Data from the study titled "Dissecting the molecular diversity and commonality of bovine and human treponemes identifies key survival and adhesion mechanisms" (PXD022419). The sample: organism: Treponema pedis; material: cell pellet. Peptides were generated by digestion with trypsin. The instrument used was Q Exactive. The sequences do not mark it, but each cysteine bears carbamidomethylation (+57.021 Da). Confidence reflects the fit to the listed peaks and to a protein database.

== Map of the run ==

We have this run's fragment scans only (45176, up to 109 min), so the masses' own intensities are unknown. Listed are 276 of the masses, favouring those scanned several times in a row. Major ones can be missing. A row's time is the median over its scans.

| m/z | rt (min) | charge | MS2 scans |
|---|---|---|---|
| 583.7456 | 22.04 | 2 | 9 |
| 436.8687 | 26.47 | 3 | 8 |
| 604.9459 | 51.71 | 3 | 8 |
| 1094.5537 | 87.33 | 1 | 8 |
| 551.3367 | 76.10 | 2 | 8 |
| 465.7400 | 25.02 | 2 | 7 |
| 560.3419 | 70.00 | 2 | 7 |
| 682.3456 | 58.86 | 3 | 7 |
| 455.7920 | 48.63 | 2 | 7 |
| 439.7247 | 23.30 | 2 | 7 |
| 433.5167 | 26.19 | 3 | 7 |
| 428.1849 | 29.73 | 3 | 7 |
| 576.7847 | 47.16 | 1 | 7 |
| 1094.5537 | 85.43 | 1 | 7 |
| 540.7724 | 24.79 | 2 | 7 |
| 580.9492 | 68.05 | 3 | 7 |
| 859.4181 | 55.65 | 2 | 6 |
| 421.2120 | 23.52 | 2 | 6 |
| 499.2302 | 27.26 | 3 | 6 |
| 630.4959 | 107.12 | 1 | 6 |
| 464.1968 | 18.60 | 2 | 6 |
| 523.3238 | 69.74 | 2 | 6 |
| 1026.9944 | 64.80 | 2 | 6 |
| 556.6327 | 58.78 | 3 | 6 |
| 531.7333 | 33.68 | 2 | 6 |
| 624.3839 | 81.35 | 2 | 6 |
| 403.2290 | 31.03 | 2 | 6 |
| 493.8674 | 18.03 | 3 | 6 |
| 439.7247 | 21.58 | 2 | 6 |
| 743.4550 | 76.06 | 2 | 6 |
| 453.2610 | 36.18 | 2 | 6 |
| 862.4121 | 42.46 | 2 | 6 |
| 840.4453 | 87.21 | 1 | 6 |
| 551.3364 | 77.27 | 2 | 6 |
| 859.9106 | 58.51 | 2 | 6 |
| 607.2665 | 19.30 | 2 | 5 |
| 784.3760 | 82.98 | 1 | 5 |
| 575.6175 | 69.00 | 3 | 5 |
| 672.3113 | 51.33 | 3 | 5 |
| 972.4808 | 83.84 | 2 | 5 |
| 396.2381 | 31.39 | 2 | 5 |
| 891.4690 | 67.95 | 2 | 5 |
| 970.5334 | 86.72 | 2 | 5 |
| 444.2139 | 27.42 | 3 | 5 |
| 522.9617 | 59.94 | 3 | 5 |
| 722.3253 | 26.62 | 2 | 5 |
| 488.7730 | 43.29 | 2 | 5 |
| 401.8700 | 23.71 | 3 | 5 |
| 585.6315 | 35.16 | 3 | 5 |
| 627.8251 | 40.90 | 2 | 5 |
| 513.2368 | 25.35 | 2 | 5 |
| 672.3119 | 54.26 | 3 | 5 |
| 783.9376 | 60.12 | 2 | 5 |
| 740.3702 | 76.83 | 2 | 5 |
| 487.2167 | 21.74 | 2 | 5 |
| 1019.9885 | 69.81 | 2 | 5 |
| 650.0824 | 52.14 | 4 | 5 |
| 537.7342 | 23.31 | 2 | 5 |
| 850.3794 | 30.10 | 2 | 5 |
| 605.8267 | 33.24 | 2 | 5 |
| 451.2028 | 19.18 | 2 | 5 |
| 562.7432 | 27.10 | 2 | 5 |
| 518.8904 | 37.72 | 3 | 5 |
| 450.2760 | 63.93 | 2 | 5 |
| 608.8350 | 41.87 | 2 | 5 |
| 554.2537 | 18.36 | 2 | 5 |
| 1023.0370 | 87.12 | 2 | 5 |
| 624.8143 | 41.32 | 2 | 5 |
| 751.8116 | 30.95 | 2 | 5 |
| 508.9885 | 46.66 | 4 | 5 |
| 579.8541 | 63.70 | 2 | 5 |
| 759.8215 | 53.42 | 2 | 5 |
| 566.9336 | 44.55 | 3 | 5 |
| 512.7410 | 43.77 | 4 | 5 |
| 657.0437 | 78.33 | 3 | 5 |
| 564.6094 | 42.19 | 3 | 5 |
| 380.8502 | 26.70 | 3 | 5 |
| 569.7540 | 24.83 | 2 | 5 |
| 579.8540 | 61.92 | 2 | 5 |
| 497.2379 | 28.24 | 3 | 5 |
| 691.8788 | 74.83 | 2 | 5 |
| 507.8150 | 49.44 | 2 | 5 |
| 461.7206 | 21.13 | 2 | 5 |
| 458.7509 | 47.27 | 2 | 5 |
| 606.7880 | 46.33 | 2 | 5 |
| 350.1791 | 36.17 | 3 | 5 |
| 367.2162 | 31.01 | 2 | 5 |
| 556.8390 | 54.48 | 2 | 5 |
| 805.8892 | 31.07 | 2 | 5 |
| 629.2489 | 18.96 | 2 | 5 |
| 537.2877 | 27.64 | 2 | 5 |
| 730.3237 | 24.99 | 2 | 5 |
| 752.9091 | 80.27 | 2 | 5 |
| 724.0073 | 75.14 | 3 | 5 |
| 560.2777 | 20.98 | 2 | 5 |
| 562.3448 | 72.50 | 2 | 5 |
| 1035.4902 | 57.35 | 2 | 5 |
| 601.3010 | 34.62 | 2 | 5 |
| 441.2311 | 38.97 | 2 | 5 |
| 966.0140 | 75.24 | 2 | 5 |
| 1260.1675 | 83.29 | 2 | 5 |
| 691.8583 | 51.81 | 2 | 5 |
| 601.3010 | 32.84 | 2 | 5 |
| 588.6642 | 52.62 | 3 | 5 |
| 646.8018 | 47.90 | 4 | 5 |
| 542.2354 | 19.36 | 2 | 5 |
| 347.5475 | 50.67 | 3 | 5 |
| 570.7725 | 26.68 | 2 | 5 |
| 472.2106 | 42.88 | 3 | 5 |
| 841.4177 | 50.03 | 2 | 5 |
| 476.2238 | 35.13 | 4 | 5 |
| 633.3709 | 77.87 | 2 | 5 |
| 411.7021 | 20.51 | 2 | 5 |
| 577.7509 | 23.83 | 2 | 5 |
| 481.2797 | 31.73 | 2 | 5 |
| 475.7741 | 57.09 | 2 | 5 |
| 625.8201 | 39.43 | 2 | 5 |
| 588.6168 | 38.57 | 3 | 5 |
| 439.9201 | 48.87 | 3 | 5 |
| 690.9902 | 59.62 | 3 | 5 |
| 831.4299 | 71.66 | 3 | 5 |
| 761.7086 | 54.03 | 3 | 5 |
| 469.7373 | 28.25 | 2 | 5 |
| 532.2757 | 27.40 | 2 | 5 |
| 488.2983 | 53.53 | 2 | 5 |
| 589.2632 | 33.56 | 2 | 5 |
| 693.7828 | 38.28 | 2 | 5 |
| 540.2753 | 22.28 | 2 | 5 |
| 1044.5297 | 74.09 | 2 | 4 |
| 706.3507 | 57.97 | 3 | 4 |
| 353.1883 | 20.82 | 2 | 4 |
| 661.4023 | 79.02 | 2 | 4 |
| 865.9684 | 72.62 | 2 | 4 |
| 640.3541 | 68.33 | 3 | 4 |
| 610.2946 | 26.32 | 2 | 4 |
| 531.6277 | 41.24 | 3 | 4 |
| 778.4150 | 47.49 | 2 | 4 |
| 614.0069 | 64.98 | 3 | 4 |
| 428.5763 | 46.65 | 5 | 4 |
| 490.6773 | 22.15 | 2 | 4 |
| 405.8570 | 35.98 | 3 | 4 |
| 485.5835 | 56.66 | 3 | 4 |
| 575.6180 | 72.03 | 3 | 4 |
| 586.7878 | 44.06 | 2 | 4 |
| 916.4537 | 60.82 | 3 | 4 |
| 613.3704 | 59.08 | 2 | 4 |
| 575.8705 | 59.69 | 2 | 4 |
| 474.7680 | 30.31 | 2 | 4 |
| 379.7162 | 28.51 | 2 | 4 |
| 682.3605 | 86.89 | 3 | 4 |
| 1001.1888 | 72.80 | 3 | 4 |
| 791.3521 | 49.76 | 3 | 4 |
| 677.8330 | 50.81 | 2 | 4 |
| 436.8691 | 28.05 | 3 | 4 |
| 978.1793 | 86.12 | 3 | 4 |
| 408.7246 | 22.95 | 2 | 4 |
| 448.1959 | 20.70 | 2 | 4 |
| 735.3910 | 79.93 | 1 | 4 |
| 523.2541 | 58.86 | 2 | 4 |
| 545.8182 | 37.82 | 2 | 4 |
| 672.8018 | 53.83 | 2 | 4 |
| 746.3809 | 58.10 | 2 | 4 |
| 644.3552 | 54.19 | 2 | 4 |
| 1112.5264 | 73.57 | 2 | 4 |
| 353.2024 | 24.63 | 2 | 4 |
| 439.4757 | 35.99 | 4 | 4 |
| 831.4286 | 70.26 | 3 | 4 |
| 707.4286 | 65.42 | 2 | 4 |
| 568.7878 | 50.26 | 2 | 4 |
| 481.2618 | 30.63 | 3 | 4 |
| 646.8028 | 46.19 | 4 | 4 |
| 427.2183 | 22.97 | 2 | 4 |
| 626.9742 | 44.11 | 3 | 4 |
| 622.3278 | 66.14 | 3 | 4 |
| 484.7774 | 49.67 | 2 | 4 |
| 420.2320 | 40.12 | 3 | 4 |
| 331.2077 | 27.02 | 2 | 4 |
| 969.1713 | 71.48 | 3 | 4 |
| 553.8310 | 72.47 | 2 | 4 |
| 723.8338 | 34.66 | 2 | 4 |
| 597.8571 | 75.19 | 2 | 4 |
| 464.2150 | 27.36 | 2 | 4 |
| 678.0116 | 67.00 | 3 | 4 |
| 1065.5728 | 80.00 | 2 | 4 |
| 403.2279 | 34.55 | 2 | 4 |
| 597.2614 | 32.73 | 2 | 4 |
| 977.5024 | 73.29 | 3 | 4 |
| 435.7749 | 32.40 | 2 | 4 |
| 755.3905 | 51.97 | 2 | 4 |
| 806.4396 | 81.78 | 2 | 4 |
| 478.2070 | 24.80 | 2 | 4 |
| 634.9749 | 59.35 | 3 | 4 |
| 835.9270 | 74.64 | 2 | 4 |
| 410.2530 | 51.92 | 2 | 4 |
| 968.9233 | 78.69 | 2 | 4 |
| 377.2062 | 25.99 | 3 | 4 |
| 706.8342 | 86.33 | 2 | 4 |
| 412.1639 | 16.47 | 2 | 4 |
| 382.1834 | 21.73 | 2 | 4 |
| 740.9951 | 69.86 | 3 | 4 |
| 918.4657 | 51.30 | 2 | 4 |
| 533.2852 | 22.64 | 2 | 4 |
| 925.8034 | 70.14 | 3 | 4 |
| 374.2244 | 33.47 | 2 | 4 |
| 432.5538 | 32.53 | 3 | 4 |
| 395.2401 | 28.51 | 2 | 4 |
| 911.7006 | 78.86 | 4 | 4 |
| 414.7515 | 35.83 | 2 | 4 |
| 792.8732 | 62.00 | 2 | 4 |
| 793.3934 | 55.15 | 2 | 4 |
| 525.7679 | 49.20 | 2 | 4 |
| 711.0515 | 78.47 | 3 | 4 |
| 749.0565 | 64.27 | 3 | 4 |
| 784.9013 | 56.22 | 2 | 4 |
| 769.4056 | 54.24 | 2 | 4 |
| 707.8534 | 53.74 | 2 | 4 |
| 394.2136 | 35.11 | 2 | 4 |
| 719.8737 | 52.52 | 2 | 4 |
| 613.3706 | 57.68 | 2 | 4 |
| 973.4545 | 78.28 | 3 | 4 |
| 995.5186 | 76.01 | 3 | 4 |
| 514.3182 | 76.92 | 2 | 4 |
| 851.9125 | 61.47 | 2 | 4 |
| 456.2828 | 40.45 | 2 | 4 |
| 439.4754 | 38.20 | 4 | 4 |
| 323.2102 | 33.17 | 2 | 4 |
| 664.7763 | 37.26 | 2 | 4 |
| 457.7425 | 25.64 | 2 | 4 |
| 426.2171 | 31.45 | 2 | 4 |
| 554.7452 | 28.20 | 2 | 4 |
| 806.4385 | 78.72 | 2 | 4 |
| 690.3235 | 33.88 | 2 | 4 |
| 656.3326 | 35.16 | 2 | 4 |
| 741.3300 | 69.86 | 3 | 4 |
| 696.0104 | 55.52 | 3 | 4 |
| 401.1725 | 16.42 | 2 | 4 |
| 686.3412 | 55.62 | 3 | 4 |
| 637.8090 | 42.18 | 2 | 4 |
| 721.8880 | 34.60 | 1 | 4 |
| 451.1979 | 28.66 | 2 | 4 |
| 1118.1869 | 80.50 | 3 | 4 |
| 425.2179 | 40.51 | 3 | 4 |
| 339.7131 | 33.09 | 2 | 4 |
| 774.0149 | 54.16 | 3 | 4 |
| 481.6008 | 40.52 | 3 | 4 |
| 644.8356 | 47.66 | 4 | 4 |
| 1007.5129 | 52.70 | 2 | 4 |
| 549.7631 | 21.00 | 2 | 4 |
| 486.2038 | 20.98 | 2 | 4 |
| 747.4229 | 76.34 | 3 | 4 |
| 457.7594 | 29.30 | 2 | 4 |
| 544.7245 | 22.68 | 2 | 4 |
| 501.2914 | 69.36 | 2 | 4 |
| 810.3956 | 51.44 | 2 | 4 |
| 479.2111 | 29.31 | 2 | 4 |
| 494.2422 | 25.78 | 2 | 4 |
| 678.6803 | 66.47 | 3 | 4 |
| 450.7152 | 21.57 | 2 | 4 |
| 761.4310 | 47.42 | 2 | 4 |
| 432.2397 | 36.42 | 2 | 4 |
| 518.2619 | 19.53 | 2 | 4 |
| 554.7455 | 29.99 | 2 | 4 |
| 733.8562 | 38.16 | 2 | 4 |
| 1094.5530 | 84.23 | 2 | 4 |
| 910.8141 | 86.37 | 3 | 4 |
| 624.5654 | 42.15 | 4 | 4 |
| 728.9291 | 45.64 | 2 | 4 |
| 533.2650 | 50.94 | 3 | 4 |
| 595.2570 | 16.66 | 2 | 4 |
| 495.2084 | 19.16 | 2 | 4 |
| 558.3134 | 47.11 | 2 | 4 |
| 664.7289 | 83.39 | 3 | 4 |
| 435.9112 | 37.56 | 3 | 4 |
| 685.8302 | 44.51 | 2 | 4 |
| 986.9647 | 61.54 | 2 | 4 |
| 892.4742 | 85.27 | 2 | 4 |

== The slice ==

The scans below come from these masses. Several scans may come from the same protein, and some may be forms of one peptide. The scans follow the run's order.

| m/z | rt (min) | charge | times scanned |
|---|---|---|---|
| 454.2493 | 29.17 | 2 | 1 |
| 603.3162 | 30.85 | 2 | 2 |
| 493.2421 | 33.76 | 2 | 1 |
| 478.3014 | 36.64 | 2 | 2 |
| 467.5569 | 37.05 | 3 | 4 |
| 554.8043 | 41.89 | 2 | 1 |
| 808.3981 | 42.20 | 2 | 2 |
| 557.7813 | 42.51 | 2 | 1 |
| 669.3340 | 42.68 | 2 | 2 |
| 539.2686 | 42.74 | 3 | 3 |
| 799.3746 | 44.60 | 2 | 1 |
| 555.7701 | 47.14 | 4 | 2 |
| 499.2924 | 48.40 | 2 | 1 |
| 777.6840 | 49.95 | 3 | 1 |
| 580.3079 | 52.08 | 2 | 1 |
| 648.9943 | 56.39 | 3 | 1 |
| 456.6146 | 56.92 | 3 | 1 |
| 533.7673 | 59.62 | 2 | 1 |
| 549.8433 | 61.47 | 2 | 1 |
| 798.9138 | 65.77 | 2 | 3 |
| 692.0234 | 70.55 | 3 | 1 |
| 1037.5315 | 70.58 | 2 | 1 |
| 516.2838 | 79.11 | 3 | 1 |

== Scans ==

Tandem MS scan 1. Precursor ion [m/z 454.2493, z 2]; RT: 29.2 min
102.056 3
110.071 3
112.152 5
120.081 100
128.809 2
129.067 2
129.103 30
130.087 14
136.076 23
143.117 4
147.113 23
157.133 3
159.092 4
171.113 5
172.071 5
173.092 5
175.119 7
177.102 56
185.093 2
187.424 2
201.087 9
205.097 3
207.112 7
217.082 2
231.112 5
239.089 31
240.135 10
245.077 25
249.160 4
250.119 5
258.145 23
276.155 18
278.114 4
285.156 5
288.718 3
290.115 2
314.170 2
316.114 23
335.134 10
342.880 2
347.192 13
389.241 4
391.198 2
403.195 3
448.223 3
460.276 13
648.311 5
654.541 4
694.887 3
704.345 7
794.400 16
Ranked matches:
1. LGNYLAEK (98%)
Source protein: OmpA protein (TPE_2506, S6A1Y0, Treponema pedis)
Fragment assignments:
y1 +K 147.11
y2 +E 276.16
y3 +A 347.19
y4 +L 460.28
y7 +GNY 794.40
b2 +LG 171.11
b3 +N 285.16
b4 +Y 448.22
y1-H2O 129.10
y1-NH3 130.09
y2-H2O 258.15
a2 143.12
LAE internal 314.17
GNY internal 335.13
NYL internal 391.20
immonium E 102.06
immonium Y 136.08

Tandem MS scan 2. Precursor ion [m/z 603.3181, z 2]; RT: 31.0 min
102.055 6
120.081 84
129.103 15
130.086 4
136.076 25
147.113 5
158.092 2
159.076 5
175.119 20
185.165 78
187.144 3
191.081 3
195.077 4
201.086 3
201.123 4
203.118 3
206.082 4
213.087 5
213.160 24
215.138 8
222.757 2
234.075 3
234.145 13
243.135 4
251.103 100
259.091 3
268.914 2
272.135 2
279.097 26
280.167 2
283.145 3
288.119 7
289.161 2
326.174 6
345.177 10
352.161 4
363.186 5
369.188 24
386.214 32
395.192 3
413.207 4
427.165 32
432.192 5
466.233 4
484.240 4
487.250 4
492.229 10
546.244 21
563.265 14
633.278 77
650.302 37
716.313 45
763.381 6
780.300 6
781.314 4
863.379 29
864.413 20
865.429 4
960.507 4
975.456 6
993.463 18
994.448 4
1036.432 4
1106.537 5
Ranked matches:
1. VLETLSAEESK (99%)
Source protein: DHH super (TPE_0165, S6A2I0, Treponema pedis)
Fragment assignments:
y1 +K 147.11
y2 +S 234.15
y3 +E 363.19
y4 +E 492.23
y5 +A 563.27
y6 +S 650.30
y7 +L 763.38
y9 +ET 993.46
y10 +L 1106.54
b2 +VL 213.16
y1-H2O 129.10
y1-NH3 130.09
y3-H2O 345.18
y5-NH3 546.24
y6-NH3 633.28
y9-H2O 975.46
a2 185.17
SAE internal 288.12
immonium E 102.06

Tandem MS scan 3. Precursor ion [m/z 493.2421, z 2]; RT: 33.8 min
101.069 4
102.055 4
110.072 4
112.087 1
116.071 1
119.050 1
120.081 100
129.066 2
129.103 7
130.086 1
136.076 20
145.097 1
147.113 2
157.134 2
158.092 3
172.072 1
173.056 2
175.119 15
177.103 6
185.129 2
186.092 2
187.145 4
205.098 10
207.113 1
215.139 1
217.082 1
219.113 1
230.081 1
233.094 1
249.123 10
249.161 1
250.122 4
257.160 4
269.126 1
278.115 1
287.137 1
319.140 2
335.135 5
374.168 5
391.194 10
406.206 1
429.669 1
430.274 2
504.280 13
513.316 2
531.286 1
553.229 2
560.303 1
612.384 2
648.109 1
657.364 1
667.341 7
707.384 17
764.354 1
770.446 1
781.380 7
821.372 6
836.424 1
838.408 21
Ranked matches:
1. FGNYLSER (99%)
Source protein: DHH super (TPE_0165, S6A2I0, Treponema pedis)
Fragment assignments:
y1 +R 175.12
y3 +SE 391.19
y4 +L 504.28
y5 +Y 667.34
y6 +N 781.38
y7 +G 838.41
b2 +FG 205.10
b3 +N 319.14
y1-NH3 158.09
y2-NH3 287.14
y3-NH3 374.17
y6-NH3 764.35
y7-NH3 821.37
a2 177.10
GN internal 172.07
SE internal 217.08
NY internal 278.12
GNY internal 335.14
immonium E 102.06
immonium R-NH3 112.09
immonium F 120.08
immonium Y 136.08

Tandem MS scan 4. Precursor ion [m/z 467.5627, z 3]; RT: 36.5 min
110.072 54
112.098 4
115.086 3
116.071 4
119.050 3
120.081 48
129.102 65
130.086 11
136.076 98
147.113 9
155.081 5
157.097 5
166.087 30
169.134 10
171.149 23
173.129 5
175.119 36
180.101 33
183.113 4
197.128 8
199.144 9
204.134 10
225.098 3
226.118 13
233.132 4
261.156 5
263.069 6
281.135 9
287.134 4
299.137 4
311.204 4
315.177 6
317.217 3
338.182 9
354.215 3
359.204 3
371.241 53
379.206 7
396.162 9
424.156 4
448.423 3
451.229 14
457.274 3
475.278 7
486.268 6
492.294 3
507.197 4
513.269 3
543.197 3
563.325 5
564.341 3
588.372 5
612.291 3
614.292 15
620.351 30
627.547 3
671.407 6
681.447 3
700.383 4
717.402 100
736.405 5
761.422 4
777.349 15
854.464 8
Ranked matches:
1. IM[Oxidation]DGGGHPGAIGFR (99%)
Source protein: DHH super (TPE_0165, S6A2I0, Treponema pedis)
Fragment assignments:
y1 +R 175.12
y3 +GF 379.21
y4 +I 492.29
y5 +A 563.33
y6 +G 620.35
y7 +P 717.40
y7++ 359.20
y8 +H 854.46
y11++ +GGG 513.27
y7-NH3 700.38
b2-CH4SO 197.13
a2 233.13
PGA internal 226.12
immonium H 110.07
immonium F 120.08

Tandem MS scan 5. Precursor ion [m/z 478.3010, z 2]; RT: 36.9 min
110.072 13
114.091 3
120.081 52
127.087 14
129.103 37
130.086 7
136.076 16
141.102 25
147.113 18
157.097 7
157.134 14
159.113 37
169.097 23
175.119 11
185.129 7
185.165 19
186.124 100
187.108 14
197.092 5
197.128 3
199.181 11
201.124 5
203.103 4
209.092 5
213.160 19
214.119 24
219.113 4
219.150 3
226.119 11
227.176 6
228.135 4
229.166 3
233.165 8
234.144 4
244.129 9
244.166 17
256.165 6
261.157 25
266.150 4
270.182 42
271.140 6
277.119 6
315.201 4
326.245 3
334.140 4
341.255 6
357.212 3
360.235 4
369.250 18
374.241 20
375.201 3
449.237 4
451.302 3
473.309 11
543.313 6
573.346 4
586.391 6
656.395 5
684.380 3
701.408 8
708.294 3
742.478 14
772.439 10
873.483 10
Ranked matches:
1. NVGVIVLNK (99%)
Source protein: DHH super (TPE_0165, S6A2I0, Treponema pedis)
Fragment assignments:
y1 +K 147.11
y2 +N 261.16
y3 +L 374.24
y4 +V 473.31
y5 +I 586.39
y7 +GV 742.48
b2 +NV 214.12
b3 +G 271.14
y1-H2O 129.10
y1-NH3 130.09
y2-NH3 244.13
y3-NH3 357.21
b2-NH3 197.09
a2 186.12
VGV internal 256.17
GVI internal 270.18
IVL internal 326.25
VGVI internal 369.25

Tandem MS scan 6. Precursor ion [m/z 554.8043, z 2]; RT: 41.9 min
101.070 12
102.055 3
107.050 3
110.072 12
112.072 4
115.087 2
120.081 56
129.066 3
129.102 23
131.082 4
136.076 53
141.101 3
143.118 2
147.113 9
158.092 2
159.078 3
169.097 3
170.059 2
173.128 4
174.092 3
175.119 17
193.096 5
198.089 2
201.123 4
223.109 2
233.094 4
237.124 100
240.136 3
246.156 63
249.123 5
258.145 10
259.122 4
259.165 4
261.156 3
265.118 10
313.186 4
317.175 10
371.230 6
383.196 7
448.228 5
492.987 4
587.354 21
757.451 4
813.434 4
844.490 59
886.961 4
Ranked matches:
1. TYSGILIDAR (95%)
Source protein: OmpA protein (TPE_2506, S6A1Y0, Treponema pedis)
Fragment assignments:
y1 +R 175.12
y2 +A 246.16
y5 +LID 587.35
y7 +GI 757.45
y8 +S 844.49
b2 +TY 265.12
y1-NH3 158.09
a2 237.12
SGI-H2O internal 240.14
SGI internal 258.15
SGIL internal 371.23
immonium Y 136.08

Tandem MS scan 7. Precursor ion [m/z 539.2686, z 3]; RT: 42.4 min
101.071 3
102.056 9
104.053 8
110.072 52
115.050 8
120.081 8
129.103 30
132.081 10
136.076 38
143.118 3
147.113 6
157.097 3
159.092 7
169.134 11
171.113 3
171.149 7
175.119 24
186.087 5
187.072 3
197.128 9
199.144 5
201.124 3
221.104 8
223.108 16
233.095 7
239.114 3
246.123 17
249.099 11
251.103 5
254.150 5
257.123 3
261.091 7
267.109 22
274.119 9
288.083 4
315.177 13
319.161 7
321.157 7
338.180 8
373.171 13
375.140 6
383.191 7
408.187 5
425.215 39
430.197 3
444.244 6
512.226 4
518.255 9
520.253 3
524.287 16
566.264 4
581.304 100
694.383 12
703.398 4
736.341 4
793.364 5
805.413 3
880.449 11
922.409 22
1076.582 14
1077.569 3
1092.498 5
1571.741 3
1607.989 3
Ranked matches:
1. SWEHPVGEIGVSYR (99%)
Source protein: Ferredoxin like protein (TPE_1240, S5ZU79, Treponema pedis)
Fragment assignments:
y1 +R 175.12
y2 +Y 338.18
y3 +S 425.22
y4 +V 524.29
y5 +G 581.30
y6 +I 694.38
y8 +GE 880.45
y10 +PV 1076.58
b2 +SW 274.12
b6 736.34
b7 +G 793.36
b8 +E 922.41
b9++ +I 518.26
b10 +G 1092.50
y2-NH3 321.16
y3-NH3 408.19
y7-H2O 805.41
a2 246.12
VG-CO internal 129.10
IG-CO internal 143.12
VG internal 157.10
PV-CO internal 169.13
IG internal 171.11
GE internal 187.07
PV internal 197.13
SY-CO internal 223.11
EH-CO internal 239.11
EH-H2O internal 249.10
SY internal 251.10
PVG internal 254.15
EH internal 267.11
PVGE internal 383.19
immonium E 102.06
immonium H 110.07
immonium Y 136.08
immonium W 159.09

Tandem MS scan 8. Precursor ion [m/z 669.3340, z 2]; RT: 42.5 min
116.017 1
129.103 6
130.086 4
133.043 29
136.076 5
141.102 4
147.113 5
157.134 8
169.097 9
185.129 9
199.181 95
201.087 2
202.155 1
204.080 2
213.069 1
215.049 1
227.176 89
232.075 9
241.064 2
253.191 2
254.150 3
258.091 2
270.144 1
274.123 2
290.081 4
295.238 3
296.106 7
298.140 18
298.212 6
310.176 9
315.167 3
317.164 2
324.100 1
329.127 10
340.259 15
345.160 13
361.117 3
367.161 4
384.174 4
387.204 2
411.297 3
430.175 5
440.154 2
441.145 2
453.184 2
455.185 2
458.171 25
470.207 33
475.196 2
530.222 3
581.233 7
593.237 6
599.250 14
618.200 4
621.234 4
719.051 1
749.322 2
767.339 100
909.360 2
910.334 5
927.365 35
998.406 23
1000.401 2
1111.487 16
Ranked matches:
1. LLLACPAECYK (99%)
Source protein: Ferredoxin like protein (TPE_1240, S5ZU79, Treponema pedis)
Fragment assignments:
y1 +K 147.11
y2 +Y 310.18
y3 +C 470.21
y4 +E 599.25
y6 +PA 767.34
y6++ 384.17
y7 +C 927.37
y8 +A 998.41
y9 +L 1111.49
b2 +LL 227.18
b3 +L 340.26
b4 +A 411.30
y1-H2O 129.10
y1-NH3 130.09
y3-NH3 453.18
y4-H2O 581.23
y6-H2O 749.32
y7-H2O 909.36
y7-H2O++ 455.19
a2 199.18
PA-CO internal 141.10
LA-CO internal 157.13
PA internal 169.10
LA internal 185.13
AE internal 201.09
AC-CO internal 204.08
AC internal 232.08
CP internal 258.09
EC internal 290.08
CY-CO internal 296.11
PAE internal 298.14
LLA internal 298.21
CY internal 324.10
ACP internal 329.13
LAC internal 345.16
AEC internal 361.12
CPAE internal 458.17
PAECY internal 621.23
immonium C(cam) 133.04
immonium Y 136.08

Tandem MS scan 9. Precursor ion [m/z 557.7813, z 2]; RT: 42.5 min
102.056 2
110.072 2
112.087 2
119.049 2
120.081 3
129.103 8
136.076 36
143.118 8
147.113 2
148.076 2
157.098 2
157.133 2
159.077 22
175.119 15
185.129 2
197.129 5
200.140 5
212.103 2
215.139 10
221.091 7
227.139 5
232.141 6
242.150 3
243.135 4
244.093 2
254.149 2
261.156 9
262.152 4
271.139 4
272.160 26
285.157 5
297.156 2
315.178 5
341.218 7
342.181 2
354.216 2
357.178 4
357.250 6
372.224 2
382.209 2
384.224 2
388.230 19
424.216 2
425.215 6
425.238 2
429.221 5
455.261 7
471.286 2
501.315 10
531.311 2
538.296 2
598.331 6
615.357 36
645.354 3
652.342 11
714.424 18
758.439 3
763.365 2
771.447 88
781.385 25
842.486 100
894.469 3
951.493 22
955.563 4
Ranked matches:
1. YGIENLYSR (99%)
Source protein: DHH super (TPE_0165, S6A2I0, Treponema pedis)
Fragment assignments:
y1 +R 175.12
y2 +S 262.15
y3 +Y 425.22
y4 +L 538.30
y5 +N 652.34
y6 +E 781.39
y7 +I 894.47
y8 +G 951.49
b2 +YG 221.09
IEN internal 357.18
immonium E 102.06
immonium R-NH3 112.09
immonium Y 136.08
Probably co-isolated: TGLAGVNLGVGR, charge 2, m/z 557.32; its peaks: b2 159.08, y2 232.14, b3 272.16, y4 388.23, y5 501.32, y6 615.36, y7 714.42, y8 771.45, y9 842.49, y10 955.56

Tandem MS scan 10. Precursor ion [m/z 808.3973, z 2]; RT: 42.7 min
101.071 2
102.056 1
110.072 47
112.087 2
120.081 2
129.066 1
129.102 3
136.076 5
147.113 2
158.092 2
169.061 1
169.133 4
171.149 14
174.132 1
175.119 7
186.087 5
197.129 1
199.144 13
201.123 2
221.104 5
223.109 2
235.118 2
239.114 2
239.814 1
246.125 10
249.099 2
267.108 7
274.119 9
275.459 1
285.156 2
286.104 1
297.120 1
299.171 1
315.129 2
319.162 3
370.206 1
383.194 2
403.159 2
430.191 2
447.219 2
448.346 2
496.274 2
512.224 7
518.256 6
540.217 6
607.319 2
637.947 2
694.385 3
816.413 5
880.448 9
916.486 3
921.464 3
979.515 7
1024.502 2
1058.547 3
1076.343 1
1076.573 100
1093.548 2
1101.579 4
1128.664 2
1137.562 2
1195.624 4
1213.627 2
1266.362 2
The same neutral mass as scan 7, at another charge and at about the same time. The peaks in common include that scan's b2, y1, y6, y8 and y10.
Ranked matches:
1. SWEHPVGEIGVSYR (99%)
Source protein: Ferredoxin like protein (TPE_1240, S5ZU79, Treponema pedis)
Fragment assignments:
y1 +R 175.12
y6 694.39
y8 +GE 880.45
y9 +V 979.52
y10 +P 1076.57
y11 +H 1213.63
y11++ 607.32
b2 +SW 274.12
b3 +E 403.16
b4 +H 540.22
y1-NH3 158.09
y10-H2O 1058.55
y11-H2O 1195.62
a2 246.13
a4 512.22
PV-CO internal 169.13
PV internal 197.13
HP internal 235.12
EH-CO internal 239.11
EH-H2O internal 249.10
EH internal 267.11
PVGE internal 383.19
PVGEI internal 496.27
immonium E 102.06
immonium H 110.07
immonium R-NH3 112.09
immonium Y 136.08
Probably co-isolated: VVEGQSVVNAIAQGDK, charge 2, m/z 807.43; its peaks: y1 147.11, b2 199.14, y3 319.16, y4 447.22, y5 518.26, y8 816.41, y11 1101.58

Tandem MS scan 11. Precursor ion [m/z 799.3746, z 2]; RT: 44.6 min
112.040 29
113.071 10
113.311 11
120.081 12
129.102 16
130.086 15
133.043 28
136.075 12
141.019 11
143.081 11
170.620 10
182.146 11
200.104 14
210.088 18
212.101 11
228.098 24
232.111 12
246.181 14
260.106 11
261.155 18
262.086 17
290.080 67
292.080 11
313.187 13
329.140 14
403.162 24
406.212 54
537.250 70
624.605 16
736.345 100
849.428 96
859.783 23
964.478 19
Ranked matches:
1. ASSTCEIIAQMCVK (90%)
Source protein: DHH super (TPE_0165, S6A2I0, Treponema pedis)
Fragment assignments:
y2 +VK 246.18
y3 +C 406.21
y4 +M 537.25
y6 +AQ 736.35
y7 +I 849.43
y1-H2O 129.10
y1-NH3 130.09
b3-H2O 228.10
AQ internal 200.10
QM-CO internal 232.11
QM internal 260.11
TC internal 262.09
CE internal 290.08
IAQ internal 313.19
CEI internal 403.16
immonium C(cam) 133.04

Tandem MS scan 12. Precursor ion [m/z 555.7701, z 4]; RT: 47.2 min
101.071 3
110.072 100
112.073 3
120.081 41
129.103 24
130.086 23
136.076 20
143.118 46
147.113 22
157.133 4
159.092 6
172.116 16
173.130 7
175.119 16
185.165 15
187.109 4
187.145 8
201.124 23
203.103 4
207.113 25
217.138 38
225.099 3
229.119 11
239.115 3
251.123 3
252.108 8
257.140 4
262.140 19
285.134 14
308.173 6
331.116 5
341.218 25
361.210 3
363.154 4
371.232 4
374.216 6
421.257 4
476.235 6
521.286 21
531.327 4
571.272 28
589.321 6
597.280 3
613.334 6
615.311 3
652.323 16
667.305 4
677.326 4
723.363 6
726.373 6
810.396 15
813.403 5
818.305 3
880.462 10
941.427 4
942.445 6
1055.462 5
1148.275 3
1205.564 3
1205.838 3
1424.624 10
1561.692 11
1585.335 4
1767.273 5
Ranked matches:
1. LGLDIFHTDEEHSHIDVDK (99%)
Source protein: Ferredoxin like protein (TPE_1240, S5ZU79, Treponema pedis)
Fragment assignments:
y1 +K 147.11
y2 +D 262.14
y3 +V 361.21
y4 +D 476.24
y5 +I 589.32
y6 +H 726.37
y7 +S 813.40
y12 1424.62
y13 +H 1561.69
b10++ 571.27
y1-H2O 129.10
y1-NH3 130.09
a2 143.12
LD-CO internal 201.12
HS internal 225.10
LD internal 229.12
HT internal 239.12
FH-CO internal 257.14
FH internal 285.13
immonium H 110.07
immonium F 120.08
Probably co-isolated: MIINHNMSAMFAQR, charge 3, m/z 555.27; its peaks: y1 175.12, y3 374.22, y4 521.29, y5 652.32, b6 723.36, y7 810.40, b8 941.43

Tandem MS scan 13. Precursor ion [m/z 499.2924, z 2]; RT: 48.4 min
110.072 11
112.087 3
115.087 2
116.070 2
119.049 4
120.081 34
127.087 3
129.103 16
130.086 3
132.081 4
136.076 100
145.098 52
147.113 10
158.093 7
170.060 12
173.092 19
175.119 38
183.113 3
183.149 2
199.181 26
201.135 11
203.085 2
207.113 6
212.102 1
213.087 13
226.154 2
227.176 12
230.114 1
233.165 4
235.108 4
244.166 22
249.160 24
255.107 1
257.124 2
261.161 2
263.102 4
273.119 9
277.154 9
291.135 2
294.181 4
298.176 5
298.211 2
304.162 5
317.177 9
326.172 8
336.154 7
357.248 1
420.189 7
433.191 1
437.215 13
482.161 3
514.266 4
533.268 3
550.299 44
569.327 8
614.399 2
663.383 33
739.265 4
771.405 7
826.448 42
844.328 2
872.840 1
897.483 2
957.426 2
Ranked matches:
1. LLAMPDIPK (90%)
Source protein: DHH super (TPE_0165, S6A2I0, Treponema pedis)
Fragment assignments:
y1 +K 147.11
y2 +P 244.17
y3 +I 357.25
y5 +PD 569.33
y7 +AM 771.41
b2 +LL 227.18
b3 +A 298.21
y1-H2O 129.10
y1-NH3 130.09
y2-H2O 226.15
a2 199.18
Probably co-isolated: TAYLLFDR, charge 2, m/z 499.77; its peaks: b2 173.09, y1 175.12, b3 336.15, y3 437.22, y4 550.30, y5 663.38, y6 826.45, y7 897.48

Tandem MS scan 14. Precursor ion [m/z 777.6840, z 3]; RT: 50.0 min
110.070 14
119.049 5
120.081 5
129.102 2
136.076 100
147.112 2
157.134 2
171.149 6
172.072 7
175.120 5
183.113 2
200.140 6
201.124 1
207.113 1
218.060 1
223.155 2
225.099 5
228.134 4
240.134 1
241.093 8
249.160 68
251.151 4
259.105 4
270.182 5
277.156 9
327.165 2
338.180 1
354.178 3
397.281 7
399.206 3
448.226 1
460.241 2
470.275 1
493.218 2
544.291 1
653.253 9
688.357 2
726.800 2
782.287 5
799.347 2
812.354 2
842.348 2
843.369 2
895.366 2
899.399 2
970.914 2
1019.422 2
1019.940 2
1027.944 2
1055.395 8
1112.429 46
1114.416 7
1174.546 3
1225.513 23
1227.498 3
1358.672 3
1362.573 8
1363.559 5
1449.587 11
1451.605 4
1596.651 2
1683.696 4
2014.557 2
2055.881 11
Ranked matches:
1. YINGSLSFSHLGCLECGTCR (99%)
Source protein: Ferredoxin like protein (TPE_1240, S5ZU79, Treponema pedis)
Fragment assignments:
y1 +R 175.12
y4 +GTC 493.22
y5 +C 653.25
y6 +E 782.29
y7 +L 895.37
y8 +C 1055.40
y9 +G 1112.43
y10 +L 1225.51
y11 +H 1362.57
y12 +S 1449.59
y13 +F 1596.65
y14 +S 1683.70
y14++ 842.35
y17++ +GSL 970.91
y18++ +N 1027.94
b2 +YI 277.16
b4 +NG 448.23
y18-NH3++ 1019.42
a2 249.16
NG internal 172.07
SL-H2O internal 183.11
IN-CO internal 200.14
SL internal 201.12
GC internal 218.06
HL-CO internal 223.16
SH internal 225.10
IN internal 228.13
NGS-H2O internal 241.09
HL internal 251.15
NGS internal 259.11
SHL internal 338.18
immonium H 110.07
immonium F 120.08
immonium Y 136.08

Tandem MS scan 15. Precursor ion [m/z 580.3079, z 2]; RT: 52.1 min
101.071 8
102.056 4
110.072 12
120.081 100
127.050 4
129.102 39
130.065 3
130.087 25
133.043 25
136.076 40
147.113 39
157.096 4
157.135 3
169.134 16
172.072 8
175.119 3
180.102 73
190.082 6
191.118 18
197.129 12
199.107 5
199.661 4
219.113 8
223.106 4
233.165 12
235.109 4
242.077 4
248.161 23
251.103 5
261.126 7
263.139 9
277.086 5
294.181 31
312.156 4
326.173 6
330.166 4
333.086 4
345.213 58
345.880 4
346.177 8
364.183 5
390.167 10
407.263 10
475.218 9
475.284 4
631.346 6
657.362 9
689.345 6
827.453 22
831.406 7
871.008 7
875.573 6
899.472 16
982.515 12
Ranked matches:
1. IM[Oxidation]ELSYIFK (99%)
Source protein: DHH super (TPE_0165, S6A2I0, Treponema pedis)
Fragment assignments:
y1 +K 147.11
y2 +F 294.18
y3 +I 407.26
y5 +SY 657.36
y7 +EL 899.47
b2 +IM[Oxidation] 261.13
b3 +E 390.17
y1-H2O 129.10
y1-NH3 130.09
y8-CH4SO 982.52
b2-CH4SO 197.13
b6-CH4SO 689.35
ELS-H2O internal 312.16
ELS internal 330.17
LSY-H2O internal 346.18
LSY internal 364.18
immonium E 102.06
immonium F 120.08
immonium Y 136.08

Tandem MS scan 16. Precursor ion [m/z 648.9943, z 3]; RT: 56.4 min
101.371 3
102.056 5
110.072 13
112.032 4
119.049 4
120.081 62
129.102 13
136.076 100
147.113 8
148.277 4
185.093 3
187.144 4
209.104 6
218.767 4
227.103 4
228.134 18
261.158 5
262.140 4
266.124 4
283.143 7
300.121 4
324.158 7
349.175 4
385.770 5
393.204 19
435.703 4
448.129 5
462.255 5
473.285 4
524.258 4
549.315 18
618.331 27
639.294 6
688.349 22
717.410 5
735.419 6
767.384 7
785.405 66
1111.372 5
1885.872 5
Ranked matches:
1. AHGLGLSVYFDPPEISDK (99%)
Source protein: DHH super (TPE_0165, S6A2I0, Treponema pedis)
Fragment assignments:
y1 +K 147.11
y2 +D 262.14
y3 +S 349.18
y4 +I 462.26
y6 +PE 688.35
y7 +P 785.41
y7++ 393.20
y9++ +FD 524.26
b2 +AH 209.10
b3 +G 266.12
b6 +LGL 549.32
b8 +SV 735.42
y1-H2O 129.10
y7-H2O 767.38
b7-H2O 618.33
b8-H2O 717.41
PE internal 227.10
GLG internal 228.13
PPE internal 324.16
immonium E 102.06
immonium H 110.07
immonium F 120.08
immonium Y 136.08

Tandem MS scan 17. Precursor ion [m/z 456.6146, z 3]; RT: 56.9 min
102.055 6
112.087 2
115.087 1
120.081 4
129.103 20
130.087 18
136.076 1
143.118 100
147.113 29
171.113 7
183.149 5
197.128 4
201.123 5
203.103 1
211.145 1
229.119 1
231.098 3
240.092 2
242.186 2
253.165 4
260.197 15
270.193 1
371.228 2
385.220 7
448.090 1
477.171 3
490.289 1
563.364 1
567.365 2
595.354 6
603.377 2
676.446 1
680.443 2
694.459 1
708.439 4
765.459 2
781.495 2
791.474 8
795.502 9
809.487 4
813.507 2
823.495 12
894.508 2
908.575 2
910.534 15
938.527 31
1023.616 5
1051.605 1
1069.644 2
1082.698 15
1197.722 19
Ranked matches:
1. GIDLRPILTELK (99%)
Source protein: DHH super (TPE_0165, S6A2I0, Treponema pedis)
Fragment assignments:
y1 +K 147.11
y2 +L 260.20
y4 +TE 490.29
y5 +L 603.38
y7 +PI 813.51
y9 +LR 1082.70
y10 +D 1197.72
b2 +GI 171.11
b7 765.46
y1-H2O 129.10
y1-NH3 130.09
y2-H2O 242.19
y3-H2O 371.23
y7-H2O 795.50
a2 143.12
PI-CO internal 183.15
ID-CO internal 201.12
TE-CO internal 203.10
PI internal 211.15
ID internal 229.12
TE internal 231.10
LR internal 270.19
DLR internal 385.22
immonium E 102.06
immonium R-NH3 112.09

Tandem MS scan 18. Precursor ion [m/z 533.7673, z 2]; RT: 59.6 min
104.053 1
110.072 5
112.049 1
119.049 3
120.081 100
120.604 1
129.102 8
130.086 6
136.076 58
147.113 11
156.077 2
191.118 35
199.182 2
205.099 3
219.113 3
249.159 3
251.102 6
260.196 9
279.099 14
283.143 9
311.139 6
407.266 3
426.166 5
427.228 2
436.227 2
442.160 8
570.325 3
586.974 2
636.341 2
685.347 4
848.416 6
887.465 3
Ranked matches:
1. AFYDYFLK (99%)
Source protein: DHH super (TPE_0165, S6A2I0, Treponema pedis)
Fragment assignments:
y1 +K 147.11
y2 +L 260.20
y3 +F 407.27
y4 +Y 570.33
y5 +D 685.35
y6 +Y 848.42
b2 +AF 219.11
y1-H2O 129.10
y1-NH3 130.09
a2 191.12
YD-CO internal 251.10
YD internal 279.10
FY-CO internal 283.14
FY internal 311.14
FYD internal 426.17
YDY internal 442.16
immonium F 120.08
immonium Y 136.08

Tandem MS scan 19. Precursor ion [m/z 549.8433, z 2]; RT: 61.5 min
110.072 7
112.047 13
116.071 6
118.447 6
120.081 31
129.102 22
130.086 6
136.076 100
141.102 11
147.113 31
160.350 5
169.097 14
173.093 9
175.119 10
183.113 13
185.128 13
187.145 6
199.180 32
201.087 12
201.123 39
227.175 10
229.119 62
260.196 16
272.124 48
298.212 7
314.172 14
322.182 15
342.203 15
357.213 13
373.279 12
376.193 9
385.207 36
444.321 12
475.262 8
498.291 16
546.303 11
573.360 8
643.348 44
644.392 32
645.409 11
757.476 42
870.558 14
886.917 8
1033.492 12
Ranked matches:
1. IDIIAEALLK (99%)
Source protein: OmpA protein (TPE_2506, S6A1Y0, Treponema pedis)
Fragment assignments:
y1 +K 147.11
y2 +L 260.20
y3 +L 373.28
y4 +A 444.32
y5 +E 573.36
y6 +A 644.39
y7 +I 757.48
y8 +I 870.56
b2 +ID 229.12
b3 +I 342.20
y1-H2O 129.10
y1-NH3 130.09
a2 201.12
AEA internal 272.12
IIA internal 298.21
IAE internal 314.17
IAEA internal 385.21

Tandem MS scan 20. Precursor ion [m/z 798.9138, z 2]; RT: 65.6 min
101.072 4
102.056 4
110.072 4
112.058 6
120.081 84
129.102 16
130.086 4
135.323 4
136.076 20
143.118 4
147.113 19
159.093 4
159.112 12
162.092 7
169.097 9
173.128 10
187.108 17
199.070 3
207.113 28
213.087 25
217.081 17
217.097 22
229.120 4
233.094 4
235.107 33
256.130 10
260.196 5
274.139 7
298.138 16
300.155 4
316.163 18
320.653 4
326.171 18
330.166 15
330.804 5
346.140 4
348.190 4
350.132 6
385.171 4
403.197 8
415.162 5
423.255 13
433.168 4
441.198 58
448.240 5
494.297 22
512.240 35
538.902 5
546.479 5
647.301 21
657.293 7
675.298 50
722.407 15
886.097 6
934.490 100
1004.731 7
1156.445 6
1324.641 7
Ranked matches:
1. FSVSEIPDLDAYIK (99%)
Source protein: DHH super (TPE_0165, S6A2I0, Treponema pedis)
Fragment assignments:
y1 +K 147.11
y2 +I 260.20
y3 +Y 423.26
y4 +A 494.30
y6 +LD 722.41
y8 +PD 934.49
b2 +FS 235.11
y1-H2O 129.10
y1-NH3 130.09
b2-H2O 217.10
b3-H2O 316.16
b4-H2O 403.20
a2 207.11
SV-CO internal 159.11
SV-H2O internal 169.10
SV internal 187.11
SE-H2O internal 199.07
PD internal 213.09
SE internal 217.08
DL internal 229.12
SVS-H2O internal 256.13
SVS internal 274.14
LDA internal 300.16
IPD internal 326.17
SEI internal 330.17
AYI internal 348.19
DAY internal 350.13
PDLD internal 441.20
PDLDAY internal 675.30
immonium E 102.06
immonium F 120.08
immonium Y 136.08

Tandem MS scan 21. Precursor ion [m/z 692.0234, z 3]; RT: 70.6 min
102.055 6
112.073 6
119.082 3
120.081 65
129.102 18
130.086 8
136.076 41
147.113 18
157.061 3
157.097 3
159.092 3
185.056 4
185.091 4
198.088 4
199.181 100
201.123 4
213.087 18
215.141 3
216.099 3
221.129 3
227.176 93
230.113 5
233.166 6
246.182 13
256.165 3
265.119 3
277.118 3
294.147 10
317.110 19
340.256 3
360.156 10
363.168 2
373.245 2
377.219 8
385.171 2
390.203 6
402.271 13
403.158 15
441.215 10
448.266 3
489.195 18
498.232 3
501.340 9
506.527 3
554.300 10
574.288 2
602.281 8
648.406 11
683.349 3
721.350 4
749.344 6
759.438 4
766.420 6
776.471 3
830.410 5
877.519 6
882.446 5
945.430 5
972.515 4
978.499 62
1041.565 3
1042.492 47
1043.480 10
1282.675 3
Ranked matches:
1. SNDINTFIEYTQFVGVVK (90%)
Source protein: DHH super (TPE_0165, S6A2I0, Treponema pedis)
Fragment assignments:
y1 +K 147.11
y2 +V 246.18
y4 +GV 402.27
y5 +V 501.34
y6 +F 648.41
y7 +Q 776.47
y8 +T 877.52
b3 +SND 317.11
y1-H2O 129.10
y1-NH3 130.09
y7-NH3 759.44
b2-NH3 185.06
VGV internal 256.17
NTF internal 363.17
FIE internal 390.20
immonium E 102.06
immonium F 120.08
immonium Y 136.08
Probably co-isolated: LLIPDFELFM[Oxidation]K, charge 2, m/z 691.38; its peaks: b2 227.18, y2 294.15, y3 441.22, y4 554.30, y5 683.35, y6 830.41, y8 1042.49

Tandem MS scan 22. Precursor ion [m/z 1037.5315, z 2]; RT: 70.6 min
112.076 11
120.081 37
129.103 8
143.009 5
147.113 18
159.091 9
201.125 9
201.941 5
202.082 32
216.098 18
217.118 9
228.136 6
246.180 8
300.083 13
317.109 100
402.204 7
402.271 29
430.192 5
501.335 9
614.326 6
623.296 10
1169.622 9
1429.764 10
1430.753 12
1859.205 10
Same neutral mass as scan 21, at another charge and at about the same time. Shared peaks include scan 21's b3, y1, y2, y4 and y5.
Ranked matches:
1. SNDINTFIEYTQFVGVVK (99%)
Source protein: DHH super (TPE_0165, S6A2I0, Treponema pedis)
Fragment assignments:
y1 +K 147.11
y2 +V 246.18
y4 +GV 402.27
y5 +V 501.34
y10 1169.62
y12 +FI 1429.76
b2 +SN 202.08
b3 +D 317.11
b4 +I 430.19
y1-H2O 129.10
b3-NH3 300.08
NT internal 216.10
IN internal 228.14
immonium F 120.08

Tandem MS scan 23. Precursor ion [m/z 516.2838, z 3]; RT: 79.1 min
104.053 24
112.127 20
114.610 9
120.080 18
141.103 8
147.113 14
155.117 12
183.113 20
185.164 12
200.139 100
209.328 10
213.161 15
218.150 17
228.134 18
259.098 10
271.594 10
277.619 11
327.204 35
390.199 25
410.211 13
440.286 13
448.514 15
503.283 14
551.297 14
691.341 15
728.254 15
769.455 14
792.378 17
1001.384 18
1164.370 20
Ranked matches:
1. NIVLAMLTGMIGDAK (99%)
Source protein: DHH super (TPE_0165, S6A2I0, Treponema pedis)
Fragment assignments:
y1 +K 147.11
y2 +A 218.15
y4 +GD 390.20
y5 +I 503.28
y7 +GM 691.34
b2 +NI 228.13
b3 +V 327.20
b4 +L 440.29
a2 200.14
IV-CO internal 185.16
IV internal 213.16
immonium M 104.05

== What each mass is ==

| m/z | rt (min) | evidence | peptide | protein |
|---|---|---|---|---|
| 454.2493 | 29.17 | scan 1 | LGNYLAEK | OmpA protein (S6A1Y0) |
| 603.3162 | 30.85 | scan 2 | VLETLSAEESK | DHH super (S6A2I0) |
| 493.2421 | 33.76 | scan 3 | FGNYLSER | DHH super (S6A2I0) |
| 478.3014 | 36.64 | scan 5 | NVGVIVLNK | DHH super (S6A2I0) |
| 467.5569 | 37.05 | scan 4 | IM[Oxidation]DGGGHPGAIGFR | DHH super (S6A2I0) |
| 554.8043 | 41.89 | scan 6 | TYSGILIDAR | OmpA protein (S6A1Y0) |
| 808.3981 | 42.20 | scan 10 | SWEHPVGEIGVSYR | Ferredoxin like protein (S5ZU79) |
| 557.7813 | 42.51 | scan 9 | YGIENLYSR | DHH super (S6A2I0) |
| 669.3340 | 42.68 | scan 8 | LLLACPAECYK | Ferredoxin like protein (S5ZU79) |
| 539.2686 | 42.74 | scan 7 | SWEHPVGEIGVSYR | Ferredoxin like protein (S5ZU79) |
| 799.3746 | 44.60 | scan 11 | ASSTCEIIAQMCVK | DHH super (S6A2I0) |
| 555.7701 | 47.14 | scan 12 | LGLDIFHTDEEHSHIDVDK | Ferredoxin like protein (S5ZU79) |
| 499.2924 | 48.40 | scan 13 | LLAMPDIPK | DHH super (S6A2I0) |
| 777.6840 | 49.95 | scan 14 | YINGSLSFSHLGCLECGTCR | Ferredoxin like protein (S5ZU79) |
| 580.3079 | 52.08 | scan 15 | IM[Oxidation]ELSYIFK | DHH super (S6A2I0) |
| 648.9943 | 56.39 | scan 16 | AHGLGLSVYFDPPEISDK | DHH super (S6A2I0) |
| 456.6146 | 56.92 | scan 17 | GIDLRPILTELK | DHH super (S6A2I0) |
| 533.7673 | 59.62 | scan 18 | AFYDYFLK | DHH super (S6A2I0) |
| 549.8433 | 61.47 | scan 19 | IDIIAEALLK | OmpA protein (S6A1Y0) |
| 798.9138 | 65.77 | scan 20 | FSVSEIPDLDAYIK | DHH super (S6A2I0) |
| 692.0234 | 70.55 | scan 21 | SNDINTFIEYTQFVGVVK | DHH super (S6A2I0) |
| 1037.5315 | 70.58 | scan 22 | SNDINTFIEYTQFVGVVK | DHH super (S6A2I0) |
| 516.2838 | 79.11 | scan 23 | NIVLAMLTGMIGDAK | DHH super (S6A2I0) |

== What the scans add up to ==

- Scans 1, 6 and 19: 3 peptides of OmpA protein (TPE_2506, S6A1Y0, Treponema pedis). These scans cover residues 78-85, 148-157 and 338-347 of its 427 residues.
- Scans 2, 3, 4, 5, 9, 11, 13, 15, 16, 17, 18, 20, 21, 22 and 23: 14 peptides of DHH super (TPE_0165, S6A2I0, Treponema pedis). These scans cover residues 129-137, 162-175, 186-217, 221-228, 254-264, 269-286, 289-306, 316-333 and 346-385 of its 407 residues.
- Scans 7, 8, 10, 12 and 14: 4 peptides of Ferredoxin like protein (TPE_1240, S5ZU79, Treponema pedis). These scans cover residues 10-28, 39-69 and 79-92 of its 94 residues.